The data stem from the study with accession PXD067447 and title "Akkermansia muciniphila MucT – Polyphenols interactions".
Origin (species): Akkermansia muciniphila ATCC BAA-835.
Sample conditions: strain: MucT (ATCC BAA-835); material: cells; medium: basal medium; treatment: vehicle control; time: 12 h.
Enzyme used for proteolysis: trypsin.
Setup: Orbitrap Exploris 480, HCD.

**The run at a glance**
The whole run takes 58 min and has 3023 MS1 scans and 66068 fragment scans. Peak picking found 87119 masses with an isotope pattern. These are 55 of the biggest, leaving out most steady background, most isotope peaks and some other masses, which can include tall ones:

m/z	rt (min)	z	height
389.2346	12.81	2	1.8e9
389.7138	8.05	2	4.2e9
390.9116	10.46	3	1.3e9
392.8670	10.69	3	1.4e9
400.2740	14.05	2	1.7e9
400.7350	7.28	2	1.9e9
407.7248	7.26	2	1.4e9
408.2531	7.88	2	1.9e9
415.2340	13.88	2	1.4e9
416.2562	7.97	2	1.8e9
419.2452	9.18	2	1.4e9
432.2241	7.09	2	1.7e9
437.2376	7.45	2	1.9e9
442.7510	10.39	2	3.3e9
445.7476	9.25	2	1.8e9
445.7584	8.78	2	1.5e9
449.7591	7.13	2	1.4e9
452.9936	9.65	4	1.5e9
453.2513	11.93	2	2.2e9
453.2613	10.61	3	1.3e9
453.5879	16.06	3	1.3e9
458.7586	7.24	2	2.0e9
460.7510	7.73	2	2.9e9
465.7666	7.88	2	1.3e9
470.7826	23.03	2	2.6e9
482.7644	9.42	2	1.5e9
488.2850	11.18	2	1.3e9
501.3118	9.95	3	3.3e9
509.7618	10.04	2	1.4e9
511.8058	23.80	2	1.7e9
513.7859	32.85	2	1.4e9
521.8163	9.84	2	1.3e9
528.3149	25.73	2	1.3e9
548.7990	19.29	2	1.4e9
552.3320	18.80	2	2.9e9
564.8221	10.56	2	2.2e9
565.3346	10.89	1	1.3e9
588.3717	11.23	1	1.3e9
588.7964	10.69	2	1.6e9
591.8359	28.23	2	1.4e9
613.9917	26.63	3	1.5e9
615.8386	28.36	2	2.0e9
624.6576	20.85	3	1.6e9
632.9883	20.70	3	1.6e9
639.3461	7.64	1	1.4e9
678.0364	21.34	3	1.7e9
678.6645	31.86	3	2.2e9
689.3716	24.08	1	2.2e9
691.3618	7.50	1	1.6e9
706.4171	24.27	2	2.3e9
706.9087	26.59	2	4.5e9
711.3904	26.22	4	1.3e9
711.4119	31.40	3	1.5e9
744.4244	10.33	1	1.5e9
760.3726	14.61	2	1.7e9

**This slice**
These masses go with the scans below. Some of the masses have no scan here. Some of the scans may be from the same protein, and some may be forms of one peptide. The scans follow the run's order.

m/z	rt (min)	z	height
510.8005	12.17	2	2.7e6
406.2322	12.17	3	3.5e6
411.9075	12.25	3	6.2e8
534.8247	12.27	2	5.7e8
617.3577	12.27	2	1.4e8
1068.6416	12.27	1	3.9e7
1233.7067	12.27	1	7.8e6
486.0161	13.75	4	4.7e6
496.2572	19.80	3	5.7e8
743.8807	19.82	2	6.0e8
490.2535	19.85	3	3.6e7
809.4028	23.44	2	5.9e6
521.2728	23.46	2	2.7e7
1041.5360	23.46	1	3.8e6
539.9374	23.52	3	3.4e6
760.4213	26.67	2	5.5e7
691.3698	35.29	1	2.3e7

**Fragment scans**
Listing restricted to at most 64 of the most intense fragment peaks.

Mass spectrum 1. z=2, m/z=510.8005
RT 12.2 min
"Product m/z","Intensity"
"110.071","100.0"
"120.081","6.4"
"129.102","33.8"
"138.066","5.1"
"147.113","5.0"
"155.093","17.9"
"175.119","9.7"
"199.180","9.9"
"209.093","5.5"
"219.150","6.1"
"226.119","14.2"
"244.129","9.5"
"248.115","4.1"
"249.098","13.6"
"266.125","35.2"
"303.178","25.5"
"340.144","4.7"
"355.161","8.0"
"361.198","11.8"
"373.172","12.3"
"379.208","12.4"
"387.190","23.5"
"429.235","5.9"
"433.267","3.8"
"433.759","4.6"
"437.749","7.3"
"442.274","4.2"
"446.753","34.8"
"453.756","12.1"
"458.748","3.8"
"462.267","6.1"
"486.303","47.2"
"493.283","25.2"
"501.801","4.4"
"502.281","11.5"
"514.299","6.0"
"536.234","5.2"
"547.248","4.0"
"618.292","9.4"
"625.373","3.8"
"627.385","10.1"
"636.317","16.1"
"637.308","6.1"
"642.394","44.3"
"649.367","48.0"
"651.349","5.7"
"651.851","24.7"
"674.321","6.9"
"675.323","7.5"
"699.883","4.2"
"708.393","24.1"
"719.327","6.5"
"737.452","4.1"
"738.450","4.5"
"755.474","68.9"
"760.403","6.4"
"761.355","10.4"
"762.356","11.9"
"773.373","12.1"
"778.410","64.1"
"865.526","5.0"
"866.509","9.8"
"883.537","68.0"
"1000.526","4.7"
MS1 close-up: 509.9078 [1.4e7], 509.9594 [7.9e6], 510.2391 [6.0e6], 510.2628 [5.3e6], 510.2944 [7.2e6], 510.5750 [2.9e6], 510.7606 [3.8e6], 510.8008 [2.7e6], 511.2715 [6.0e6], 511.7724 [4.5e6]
Top candidate: HQIPRLEK (prob. 95%)
Peak annotations:
ion	m/z
imm(H)	110.07
y1-H2O	129.10
y1	147.11
b2-H2O	248.12
b2-NH3	249.10
b2	266.13
b3-H2O	361.20
b3	379.21
b7-NH3 2+	429.24
y7-H2O 2+	433.27
y7-NH3 2+	433.76
b7 2+	437.75
y7 2+	442.27
p-H2O 2+	501.80
y5-NH3	625.37
y5	642.39
y6-NH3	738.45
y6	755.47
y7-H2O	865.53
y7-NH3	866.51
y7	883.54

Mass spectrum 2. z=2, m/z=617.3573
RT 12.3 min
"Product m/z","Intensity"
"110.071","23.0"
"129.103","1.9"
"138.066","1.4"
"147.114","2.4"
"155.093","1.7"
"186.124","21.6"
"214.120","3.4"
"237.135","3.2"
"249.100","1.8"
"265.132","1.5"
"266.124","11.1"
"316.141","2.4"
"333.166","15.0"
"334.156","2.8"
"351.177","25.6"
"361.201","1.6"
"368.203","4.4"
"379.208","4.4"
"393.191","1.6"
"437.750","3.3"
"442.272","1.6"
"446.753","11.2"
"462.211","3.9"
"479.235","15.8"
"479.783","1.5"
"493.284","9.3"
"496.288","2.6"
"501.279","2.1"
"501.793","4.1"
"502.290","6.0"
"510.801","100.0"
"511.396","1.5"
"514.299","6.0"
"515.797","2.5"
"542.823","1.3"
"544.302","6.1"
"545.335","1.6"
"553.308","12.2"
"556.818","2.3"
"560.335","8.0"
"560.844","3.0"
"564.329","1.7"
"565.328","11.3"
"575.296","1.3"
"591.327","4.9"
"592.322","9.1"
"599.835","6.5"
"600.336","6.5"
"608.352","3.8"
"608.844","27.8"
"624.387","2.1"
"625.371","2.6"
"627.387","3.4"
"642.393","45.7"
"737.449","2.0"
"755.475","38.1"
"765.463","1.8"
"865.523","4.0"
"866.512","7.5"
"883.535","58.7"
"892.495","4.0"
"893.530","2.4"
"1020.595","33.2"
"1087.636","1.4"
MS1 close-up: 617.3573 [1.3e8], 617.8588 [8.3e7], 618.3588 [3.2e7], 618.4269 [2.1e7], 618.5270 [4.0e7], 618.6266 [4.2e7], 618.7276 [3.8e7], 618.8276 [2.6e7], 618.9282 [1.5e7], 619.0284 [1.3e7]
Relative to scan 1, this peptide measures about 213.11 Da heavier. Recurring here: that scan's y1, y5, y6, y7 and y7 2+. Shifted by that mass, divided by the ion's charge: that scan's b2 to 479.24 (b4 here), b3 to 592.32 (b5 here), b7 2+ to 544.30 (b9 2+ here).
Top candidate: NVHQIPRLEK (prob. 99%)
Peak annotations:
ion	m/z
imm(H)	110.07
y1-H2O	129.10
y1	147.11
a2	186.12
b2	214.12
int VH	237.14
int HQ	266.12
b3-H2O	333.17
b3-NH3	334.16
b3	351.18
int HQI	379.21
y7 2+	442.27
b4-NH3	462.21
b4	479.24
b8 2+	479.78
int PRLE	496.29
y8-H2O 2+	501.79
y8-NH3 2+	502.29
y8 2+	510.80
b9 2+	544.30
y4	545.34
y9 2+	560.34
a5	564.33
b5-NH3	575.30
b5	592.32
p-H2O 2+	608.35
p-NH3 2+	608.84
y5-H2O	624.39
y5-NH3	625.37
y5	642.39
y6	755.48
y7-H2O	865.52
y7-NH3	866.51
y7	883.54
y8	1020.60

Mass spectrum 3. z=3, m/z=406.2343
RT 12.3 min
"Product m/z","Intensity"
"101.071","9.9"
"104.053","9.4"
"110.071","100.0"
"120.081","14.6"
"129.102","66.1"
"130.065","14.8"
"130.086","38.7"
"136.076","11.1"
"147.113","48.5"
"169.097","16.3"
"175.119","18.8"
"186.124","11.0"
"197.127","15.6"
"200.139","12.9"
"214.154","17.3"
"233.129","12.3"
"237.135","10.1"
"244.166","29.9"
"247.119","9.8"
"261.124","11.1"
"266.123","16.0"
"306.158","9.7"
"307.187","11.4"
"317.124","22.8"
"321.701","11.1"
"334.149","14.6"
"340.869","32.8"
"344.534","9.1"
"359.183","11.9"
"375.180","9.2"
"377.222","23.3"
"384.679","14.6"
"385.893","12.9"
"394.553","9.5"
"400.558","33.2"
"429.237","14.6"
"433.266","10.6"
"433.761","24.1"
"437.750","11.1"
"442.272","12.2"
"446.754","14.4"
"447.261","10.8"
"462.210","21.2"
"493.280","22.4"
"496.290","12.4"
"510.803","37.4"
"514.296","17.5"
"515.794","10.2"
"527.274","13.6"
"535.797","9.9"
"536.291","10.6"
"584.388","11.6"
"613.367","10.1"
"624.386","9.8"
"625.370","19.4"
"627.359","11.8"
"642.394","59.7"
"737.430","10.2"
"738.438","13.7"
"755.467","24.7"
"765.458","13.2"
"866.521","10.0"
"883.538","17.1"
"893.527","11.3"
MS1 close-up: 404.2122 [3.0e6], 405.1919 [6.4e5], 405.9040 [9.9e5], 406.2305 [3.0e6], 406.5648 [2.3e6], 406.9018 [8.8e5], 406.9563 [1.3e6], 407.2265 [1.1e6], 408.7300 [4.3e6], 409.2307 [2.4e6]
Relative to scan 2, this peptide measures about 17.02 Da lighter. The peaks in common include scan 2's y1, y5, y7, y7 2+ and y8 2+. Shifted by that mass, divided by the ion's charge: scan 2's b3 to 334.15, b4 to 462.21, b9 2+ to 535.80.
Top candidate: N[Ammonia-loss]VHQIPRLEK (prob. 70%)
Peak annotations:
ion	m/z
imm(Q)	101.07
imm(H)	110.07
y1-H2O	129.10
y1-NH3	130.09
y1	147.11
a2	169.10
int VH	237.14
int HQ	266.12
a3	306.16
b3-NH3	317.12
y5 2+	321.70
b3	334.15
y8 3+	340.87
p-NH3 3+	400.56
y7-H2O 2+	433.27
y7-NH3 2+	433.76
y7 2+	442.27
b4	462.21
int PRLE	496.29
y8 2+	510.80
b9-NH3 2+	527.27
b9 2+	535.80
y5-H2O	624.39
y5-NH3	625.37
y5	642.39
y7	883.54

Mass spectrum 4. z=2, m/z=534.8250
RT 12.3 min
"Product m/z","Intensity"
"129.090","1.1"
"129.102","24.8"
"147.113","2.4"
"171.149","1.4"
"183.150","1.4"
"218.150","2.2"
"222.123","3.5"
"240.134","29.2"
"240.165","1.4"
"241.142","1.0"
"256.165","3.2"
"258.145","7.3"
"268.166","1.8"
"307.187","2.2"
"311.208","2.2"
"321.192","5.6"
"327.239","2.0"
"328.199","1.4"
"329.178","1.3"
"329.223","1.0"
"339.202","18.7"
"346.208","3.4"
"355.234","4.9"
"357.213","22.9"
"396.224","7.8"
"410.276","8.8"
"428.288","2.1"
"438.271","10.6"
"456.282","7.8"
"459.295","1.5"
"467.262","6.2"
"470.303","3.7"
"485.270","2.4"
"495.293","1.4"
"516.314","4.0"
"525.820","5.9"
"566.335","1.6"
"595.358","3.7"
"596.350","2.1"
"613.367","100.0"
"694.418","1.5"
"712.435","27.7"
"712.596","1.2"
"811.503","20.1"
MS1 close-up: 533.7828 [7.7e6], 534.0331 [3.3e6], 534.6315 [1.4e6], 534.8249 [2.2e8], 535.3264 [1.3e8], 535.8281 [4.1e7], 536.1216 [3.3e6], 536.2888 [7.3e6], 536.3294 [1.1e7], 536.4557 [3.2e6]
Top candidate: EKVVPGLQAK (prob. 99%)
Peak annotations:
ion	m/z
y1-H2O	129.10
y1	147.11
y2	218.15
b2-H2O	240.13
b2	258.15
b5-H2O 2+	268.17
y6 2+	307.19
int KVV	327.24
y3-H2O	328.20
y3-NH3	329.18
b3-H2O	339.20
y3	346.21
b3	357.21
int PGLQ	396.22
a4	428.29
b4-H2O	438.27
b4	456.28
y4	459.30
int PGLQA	467.26
y9 2+	470.30
y5	516.31
p-H2O 2+	525.82
y6	613.37
y7	712.44
y8	811.50

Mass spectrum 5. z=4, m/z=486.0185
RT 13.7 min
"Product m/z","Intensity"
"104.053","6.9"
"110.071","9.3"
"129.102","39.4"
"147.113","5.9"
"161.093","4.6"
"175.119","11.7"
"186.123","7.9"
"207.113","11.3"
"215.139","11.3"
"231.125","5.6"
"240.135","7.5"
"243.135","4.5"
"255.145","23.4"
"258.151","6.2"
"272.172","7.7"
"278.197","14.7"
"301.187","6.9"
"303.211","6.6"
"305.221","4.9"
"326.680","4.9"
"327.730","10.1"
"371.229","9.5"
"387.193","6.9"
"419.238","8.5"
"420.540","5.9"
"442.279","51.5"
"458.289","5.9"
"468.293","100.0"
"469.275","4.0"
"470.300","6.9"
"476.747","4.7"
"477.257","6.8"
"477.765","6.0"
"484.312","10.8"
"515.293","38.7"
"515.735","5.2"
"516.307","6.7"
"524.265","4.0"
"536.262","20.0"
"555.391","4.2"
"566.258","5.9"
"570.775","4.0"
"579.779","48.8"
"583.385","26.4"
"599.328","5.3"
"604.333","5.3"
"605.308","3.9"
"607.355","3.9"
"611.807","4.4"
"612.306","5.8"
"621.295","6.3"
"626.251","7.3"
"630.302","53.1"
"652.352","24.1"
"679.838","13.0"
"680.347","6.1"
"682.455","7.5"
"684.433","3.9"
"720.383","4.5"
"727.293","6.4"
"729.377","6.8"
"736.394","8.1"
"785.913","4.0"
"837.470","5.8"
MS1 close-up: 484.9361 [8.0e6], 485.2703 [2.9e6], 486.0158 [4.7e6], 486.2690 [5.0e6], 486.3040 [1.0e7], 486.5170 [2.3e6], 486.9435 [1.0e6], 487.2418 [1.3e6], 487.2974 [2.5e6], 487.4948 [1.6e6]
Top candidate: LEKIVVTSCMGKHPDRK (prob. 99%)
Peak annotations:
ion	m/z
imm(M)	104.05
imm(H)	110.07
y1-H2O	129.10
y1	147.11
int GK	186.12
a2	215.14
b2	243.14
y4 2+	258.15
y2	303.21
y5 2+	326.68
b3	371.23
y7 2+	419.24
y11 3+	420.54
int EKIV	470.30
b4	484.31
y4	515.29
y9 2+	536.26
y10-H2O 2+	570.78
y10 2+	579.78
b5	583.39
y11-H2O 2+	621.30
y11 2+	630.30
y5	652.35
y12 2+	679.84
b6	682.46
y13 2+	729.38
y14 2+	785.91
y7	837.47

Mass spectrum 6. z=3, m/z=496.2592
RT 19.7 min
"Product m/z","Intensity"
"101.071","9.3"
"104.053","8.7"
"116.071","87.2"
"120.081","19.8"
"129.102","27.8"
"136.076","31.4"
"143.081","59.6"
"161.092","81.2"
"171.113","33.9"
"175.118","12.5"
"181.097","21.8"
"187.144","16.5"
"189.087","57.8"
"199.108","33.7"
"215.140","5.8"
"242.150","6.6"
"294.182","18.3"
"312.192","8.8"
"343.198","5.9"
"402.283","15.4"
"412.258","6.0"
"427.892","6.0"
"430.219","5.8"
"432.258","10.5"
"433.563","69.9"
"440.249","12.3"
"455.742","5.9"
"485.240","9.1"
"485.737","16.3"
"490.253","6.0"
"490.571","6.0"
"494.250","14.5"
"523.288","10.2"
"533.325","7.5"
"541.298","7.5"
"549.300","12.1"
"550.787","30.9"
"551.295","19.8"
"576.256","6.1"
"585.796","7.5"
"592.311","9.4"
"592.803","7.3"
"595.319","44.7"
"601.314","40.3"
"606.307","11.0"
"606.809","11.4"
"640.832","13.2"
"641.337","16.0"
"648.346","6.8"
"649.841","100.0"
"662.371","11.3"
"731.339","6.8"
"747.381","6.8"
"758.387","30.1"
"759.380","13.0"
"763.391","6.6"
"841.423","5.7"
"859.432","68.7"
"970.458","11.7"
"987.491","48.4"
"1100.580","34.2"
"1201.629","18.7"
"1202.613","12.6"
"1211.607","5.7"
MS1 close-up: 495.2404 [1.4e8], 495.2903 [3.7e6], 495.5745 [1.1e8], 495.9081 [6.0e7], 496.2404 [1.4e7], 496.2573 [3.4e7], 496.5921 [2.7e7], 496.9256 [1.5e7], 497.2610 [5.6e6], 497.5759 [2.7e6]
Top candidate: STPTLQTYYREK (prob. 99%)
Peak annotations:
ion	m/z
imm(Q)	101.07
y1-H2O	129.10
imm(Y)	136.08
a2	161.09
int TP-CO	171.11
int TP-H2O	181.10
int TL-CO	187.14
b2	189.09
int TP	199.11
int TL	215.14
int LQ	242.15
int PTL-H2O	294.18
int PTL	312.19
int TLQ	343.20
y6 2+	430.22
y3	432.26
y10 3+	433.56
int PTLQ	440.25
y7-H2O 2+	485.24
y7-NH3 2+	485.74
p-H2O 3+	490.25
y7 2+	494.25
int PTLQT	541.30
y8 2+	550.79
y9-H2O 2+	592.31
y9-NH3 2+	592.80
y4	595.32
y9 2+	601.31
b10 2+	606.31
b10 2+ 13C	606.81
y10-H2O 2+	640.83
y10-NH3 2+	641.34
y10 2+	649.84
y5	758.39
y6-H2O	841.42
y6	859.43
y7-NH3	970.46
y7	987.49
y8	1100.58
y9	1201.63
b10	1211.61

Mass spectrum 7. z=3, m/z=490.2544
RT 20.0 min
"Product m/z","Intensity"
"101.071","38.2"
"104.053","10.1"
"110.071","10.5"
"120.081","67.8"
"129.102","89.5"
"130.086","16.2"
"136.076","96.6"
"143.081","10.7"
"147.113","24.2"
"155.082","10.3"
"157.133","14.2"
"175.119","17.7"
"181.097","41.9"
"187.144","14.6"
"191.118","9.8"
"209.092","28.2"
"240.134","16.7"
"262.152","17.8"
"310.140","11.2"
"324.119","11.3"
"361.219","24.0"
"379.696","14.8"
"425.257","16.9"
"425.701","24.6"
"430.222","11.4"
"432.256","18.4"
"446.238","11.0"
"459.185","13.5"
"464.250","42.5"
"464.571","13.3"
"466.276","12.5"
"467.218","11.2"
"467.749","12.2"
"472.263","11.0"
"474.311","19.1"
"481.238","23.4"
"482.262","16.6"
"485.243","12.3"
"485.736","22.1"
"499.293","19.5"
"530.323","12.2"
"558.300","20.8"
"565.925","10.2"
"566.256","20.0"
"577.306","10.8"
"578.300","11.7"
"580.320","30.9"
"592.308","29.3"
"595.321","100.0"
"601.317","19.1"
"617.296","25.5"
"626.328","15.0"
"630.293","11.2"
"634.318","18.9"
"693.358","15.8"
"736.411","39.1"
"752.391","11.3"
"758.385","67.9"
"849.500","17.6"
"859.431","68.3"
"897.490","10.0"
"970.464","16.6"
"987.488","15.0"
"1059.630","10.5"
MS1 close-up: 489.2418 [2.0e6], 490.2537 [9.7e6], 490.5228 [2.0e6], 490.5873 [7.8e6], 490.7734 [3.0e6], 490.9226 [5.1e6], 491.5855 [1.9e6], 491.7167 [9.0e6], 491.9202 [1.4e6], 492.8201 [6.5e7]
Top candidate: ST[Dehydrated]PTLQTYYREK (prob. 35%); or STPT[Dehydrated]LQTYYREK (prob. 30%); or S[Dehydrated]TPTLQTYYREK (prob. 20%)
The fragments leave the site open.
Peak annotations, taking the likeliest candidate:
ion	m/z
imm(Q)	101.07
y1-H2O	129.10
y1-NH3	130.09
imm(Y)	136.08
a2	143.08
y1	147.11
int T[Dehydrated]P	181.10
a3	240.13
y5 2+	379.70
y6 2+	430.22
y3	432.26
b5-H2O	464.25
b5	482.26
y7-H2O 2+	485.24
y7-NH3 2+	485.74
y4-H2O	577.31
y4-NH3	578.30
b6-H2O	592.31
y4	595.32
y9 2+	601.32
b7-H2O	693.36
y5	758.39
y6	859.43
y7-NH3	970.46
y7	987.49

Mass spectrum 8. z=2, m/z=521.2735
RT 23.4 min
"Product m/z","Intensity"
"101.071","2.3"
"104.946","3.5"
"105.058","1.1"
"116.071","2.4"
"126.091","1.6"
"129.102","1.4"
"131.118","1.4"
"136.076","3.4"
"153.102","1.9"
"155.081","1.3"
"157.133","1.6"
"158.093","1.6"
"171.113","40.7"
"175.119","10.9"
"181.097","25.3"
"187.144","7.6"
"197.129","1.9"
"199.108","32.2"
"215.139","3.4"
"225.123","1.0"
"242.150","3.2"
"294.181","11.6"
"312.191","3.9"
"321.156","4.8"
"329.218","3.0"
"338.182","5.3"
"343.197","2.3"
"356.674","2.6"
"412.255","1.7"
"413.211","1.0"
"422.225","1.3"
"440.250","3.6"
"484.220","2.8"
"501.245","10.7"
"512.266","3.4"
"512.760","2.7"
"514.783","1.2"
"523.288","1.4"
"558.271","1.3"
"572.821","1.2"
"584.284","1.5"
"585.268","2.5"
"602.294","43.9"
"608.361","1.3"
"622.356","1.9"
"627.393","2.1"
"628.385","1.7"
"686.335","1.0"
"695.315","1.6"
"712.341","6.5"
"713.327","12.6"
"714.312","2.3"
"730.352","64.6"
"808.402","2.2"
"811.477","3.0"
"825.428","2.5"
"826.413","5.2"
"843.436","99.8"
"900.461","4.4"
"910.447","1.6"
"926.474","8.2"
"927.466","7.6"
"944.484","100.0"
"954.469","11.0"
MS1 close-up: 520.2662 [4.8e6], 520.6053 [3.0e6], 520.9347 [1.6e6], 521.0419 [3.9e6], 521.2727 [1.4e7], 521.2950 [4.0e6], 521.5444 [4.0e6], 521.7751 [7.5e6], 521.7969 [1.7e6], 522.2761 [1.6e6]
Top candidate: PTLQTYYR (prob. 99%)
Peak annotations:
ion	m/z
imm(Q)	101.07
imm(Y)	136.08
y1-NH3	158.09
a2	171.11
y1	175.12
b2-H2O	181.10
int TL-CO	187.14
int TL-H2O	197.13
b2	199.11
int TL	215.14
int LQ	242.15
b3-H2O	294.18
b3	312.19
y2-NH3	321.16
y2	338.18
int TLQ	343.20
y5-H2O 2+	356.67
a4	412.26
y6 2+	422.23
b4	440.25
y3-NH3	484.22
y3	501.25
p-H2O 2+	512.27
p-NH3 2+	512.76
b5-H2O	523.29
y4-H2O	584.28
y4-NH3	585.27
y4	602.29
y5-H2O	712.34
y5-NH3	713.33
y5	730.35
y6-H2O	825.43
y6-NH3	826.41
y6	843.44
y7-H2O	926.47
y7-NH3	927.47
y7	944.48

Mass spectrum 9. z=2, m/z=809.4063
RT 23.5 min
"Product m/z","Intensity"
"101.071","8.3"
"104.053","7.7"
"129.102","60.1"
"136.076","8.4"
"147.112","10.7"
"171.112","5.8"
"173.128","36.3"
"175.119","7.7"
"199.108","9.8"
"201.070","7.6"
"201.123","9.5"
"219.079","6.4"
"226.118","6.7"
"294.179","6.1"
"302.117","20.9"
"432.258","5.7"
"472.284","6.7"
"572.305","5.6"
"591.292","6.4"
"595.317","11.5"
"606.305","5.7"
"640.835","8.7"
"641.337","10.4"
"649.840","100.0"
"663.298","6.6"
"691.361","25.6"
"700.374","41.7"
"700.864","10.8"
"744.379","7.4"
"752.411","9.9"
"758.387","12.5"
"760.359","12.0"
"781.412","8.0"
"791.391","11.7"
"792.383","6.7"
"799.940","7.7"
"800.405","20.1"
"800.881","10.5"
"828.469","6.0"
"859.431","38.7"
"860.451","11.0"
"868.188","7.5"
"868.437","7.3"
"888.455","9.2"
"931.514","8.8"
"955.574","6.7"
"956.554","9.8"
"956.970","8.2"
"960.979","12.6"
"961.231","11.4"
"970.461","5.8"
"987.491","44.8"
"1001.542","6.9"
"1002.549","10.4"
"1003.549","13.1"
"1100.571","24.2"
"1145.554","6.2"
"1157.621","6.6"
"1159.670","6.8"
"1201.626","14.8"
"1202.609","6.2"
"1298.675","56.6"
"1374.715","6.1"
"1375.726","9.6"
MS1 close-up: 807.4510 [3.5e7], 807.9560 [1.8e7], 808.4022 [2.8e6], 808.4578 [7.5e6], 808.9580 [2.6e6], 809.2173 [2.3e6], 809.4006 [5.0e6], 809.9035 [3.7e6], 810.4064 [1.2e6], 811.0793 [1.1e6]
Against scan 6, the neutral mass is about 131.04 Da heavier. The peaks in common include scan 6's y3, y4, y5, y6, y7, y8, y9 and y10 2+.
Top candidate: MSTPTLQTYYREK (prob. 99%)
Peak annotations:
ion	m/z
imm(Q)	101.07
imm(M)	104.05
y1-H2O	129.10
imm(Y)	136.08
y1	147.11
int TP-CO	171.11
int TP	199.11
b2-H2O	201.07
b2	219.08
b3-H2O	302.12
y3	432.26
y4	595.32
y10-H2O 2+	640.84
y10-NH3 2+	641.34
y10 2+	649.84
y11-H2O 2+	691.36
y11 2+	700.37
y5	758.39
p-H2O 2+	800.41
p-NH3 2+	800.88
y6	859.43
y7-NH3	970.46
y7	987.49
y8	1100.57
y9	1201.63
y10	1298.68

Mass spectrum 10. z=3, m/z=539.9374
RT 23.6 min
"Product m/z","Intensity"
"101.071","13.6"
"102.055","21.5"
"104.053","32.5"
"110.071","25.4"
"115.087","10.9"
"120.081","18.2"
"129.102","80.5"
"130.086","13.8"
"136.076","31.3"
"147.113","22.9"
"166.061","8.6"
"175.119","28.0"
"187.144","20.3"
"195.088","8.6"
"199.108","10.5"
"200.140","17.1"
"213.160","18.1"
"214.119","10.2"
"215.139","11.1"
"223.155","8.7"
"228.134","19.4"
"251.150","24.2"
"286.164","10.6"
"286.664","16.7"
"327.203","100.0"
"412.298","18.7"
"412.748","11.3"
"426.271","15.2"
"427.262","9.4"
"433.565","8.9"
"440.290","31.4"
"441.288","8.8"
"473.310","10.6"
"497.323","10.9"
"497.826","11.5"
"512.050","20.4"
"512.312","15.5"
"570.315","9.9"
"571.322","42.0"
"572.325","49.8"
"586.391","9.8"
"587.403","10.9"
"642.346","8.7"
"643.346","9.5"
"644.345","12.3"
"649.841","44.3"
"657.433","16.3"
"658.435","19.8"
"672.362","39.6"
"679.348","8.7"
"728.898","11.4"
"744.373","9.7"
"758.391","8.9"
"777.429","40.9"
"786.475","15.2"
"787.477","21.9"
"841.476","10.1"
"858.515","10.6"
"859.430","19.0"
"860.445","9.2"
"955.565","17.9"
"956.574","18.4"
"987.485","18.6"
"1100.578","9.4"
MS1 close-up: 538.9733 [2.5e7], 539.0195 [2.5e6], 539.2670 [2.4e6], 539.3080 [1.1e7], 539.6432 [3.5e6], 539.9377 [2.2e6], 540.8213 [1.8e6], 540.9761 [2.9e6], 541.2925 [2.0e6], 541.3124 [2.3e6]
Same neutral mass as scan 9, at another charge and at about the same time. Shared peaks include that scan's y1, y5, y6, y7, y8 and y10 2+.
Top candidate: MSTPTLQTYYREK (prob. 99%)
Peak annotations:
ion	m/z
imm(Q)	101.07
imm(E)	102.06
imm(M)	104.05
y1-H2O	129.10
y1-NH3	130.09
imm(Y)	136.08
y1	147.11
y10 3+	433.57
y10 2+	649.84
y5	758.39
y6	859.43
y7	987.49
y8	1100.58

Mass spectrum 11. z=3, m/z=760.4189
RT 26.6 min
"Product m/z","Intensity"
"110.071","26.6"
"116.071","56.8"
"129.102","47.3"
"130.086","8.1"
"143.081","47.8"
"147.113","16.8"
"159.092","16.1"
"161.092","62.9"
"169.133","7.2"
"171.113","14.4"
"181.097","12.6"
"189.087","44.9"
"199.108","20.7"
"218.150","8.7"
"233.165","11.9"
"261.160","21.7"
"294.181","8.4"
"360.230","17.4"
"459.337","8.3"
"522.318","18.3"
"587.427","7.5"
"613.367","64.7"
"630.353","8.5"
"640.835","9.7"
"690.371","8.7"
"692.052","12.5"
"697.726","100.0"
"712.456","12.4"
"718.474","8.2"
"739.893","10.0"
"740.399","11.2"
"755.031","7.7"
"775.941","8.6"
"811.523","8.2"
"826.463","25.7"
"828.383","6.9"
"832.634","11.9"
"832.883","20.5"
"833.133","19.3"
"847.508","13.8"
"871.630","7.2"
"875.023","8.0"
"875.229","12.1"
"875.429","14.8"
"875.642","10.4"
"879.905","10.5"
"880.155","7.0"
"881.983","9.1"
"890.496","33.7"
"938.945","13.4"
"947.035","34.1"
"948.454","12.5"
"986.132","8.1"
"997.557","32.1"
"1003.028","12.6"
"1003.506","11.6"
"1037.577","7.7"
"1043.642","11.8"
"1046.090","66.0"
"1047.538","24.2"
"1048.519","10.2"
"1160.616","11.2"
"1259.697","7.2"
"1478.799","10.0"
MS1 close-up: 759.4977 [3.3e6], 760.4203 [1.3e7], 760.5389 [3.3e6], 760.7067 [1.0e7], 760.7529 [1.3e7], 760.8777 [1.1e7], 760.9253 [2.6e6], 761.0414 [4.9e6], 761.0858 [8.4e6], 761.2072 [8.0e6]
Compared with scan 6, this peptide measures about 792.48 Da heavier. Recurring here: that scan's b2. Shifted by that mass, divided by the ion's charge: that scan's y6 2+ to 826.46 (y14 2+ here), y7 2+ to 890.50 (y15 2+ here), y8 2+ to 947.04 (y16 2+ here), y9 2+ to 997.56 (y17 2+ here), y10 2+ to 1046.09 (y18 2+ here).
Top candidate: STPTLQTYYREKVVPGLQAK (prob. 90%)
Peak annotations:
ion	m/z
y1-H2O	129.10
y1-NH3	130.09
y1	147.11
a2	161.09
b2	189.09
y2	218.15
y6	613.37
y18 3+	697.73
y13 2+	775.94
y14 2+	826.46
y15-NH3 2+	881.98
y15 2+	890.50
y16 2+	947.04
y17 2+	997.56
y18-NH3 2+	1037.58
y18 2+	1046.09

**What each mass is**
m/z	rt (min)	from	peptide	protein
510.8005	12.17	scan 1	HQIPRLEK	rplE
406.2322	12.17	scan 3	N[Ammonia-loss]VHQIPRLEK (uncertain)	rplE, if the peptide is right
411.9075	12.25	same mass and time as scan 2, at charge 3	NVHQIPRLEK	rplE
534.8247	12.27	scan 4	EKVVPGLQAK	rplE
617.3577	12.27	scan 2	NVHQIPRLEK	rplE
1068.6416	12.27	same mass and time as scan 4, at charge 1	EKVVPGLQAK	rplE
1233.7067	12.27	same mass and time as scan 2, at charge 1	NVHQIPRLEK	rplE
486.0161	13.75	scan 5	LEKIVVTSCMGKHPDRK	rplE
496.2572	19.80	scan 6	STPTLQTYYREK	rplE
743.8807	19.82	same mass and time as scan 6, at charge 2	STPTLQTYYREK	rplE
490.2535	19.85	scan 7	ST[Dehydrated]PTLQTYYREK (site uncertain)	rplE
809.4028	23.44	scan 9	MSTPTLQTYYREK	rplE
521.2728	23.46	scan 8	PTLQTYYR	rplE
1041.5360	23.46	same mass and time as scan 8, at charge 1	PTLQTYYR	rplE
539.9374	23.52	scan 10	MSTPTLQTYYREK	rplE
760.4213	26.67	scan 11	STPTLQTYYREKVVPGLQAK	rplE
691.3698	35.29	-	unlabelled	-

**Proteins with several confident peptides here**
- Scans 1, 2, 4, 5, 6, 7, 8, 9, 10 and 11: 8 peptides of Large ribosomal subunit protein uL5 (rplE, B2UQM3). These scans cover residues 1-21 and 26-49 of its 193 residues. Scan 3 may belong here too.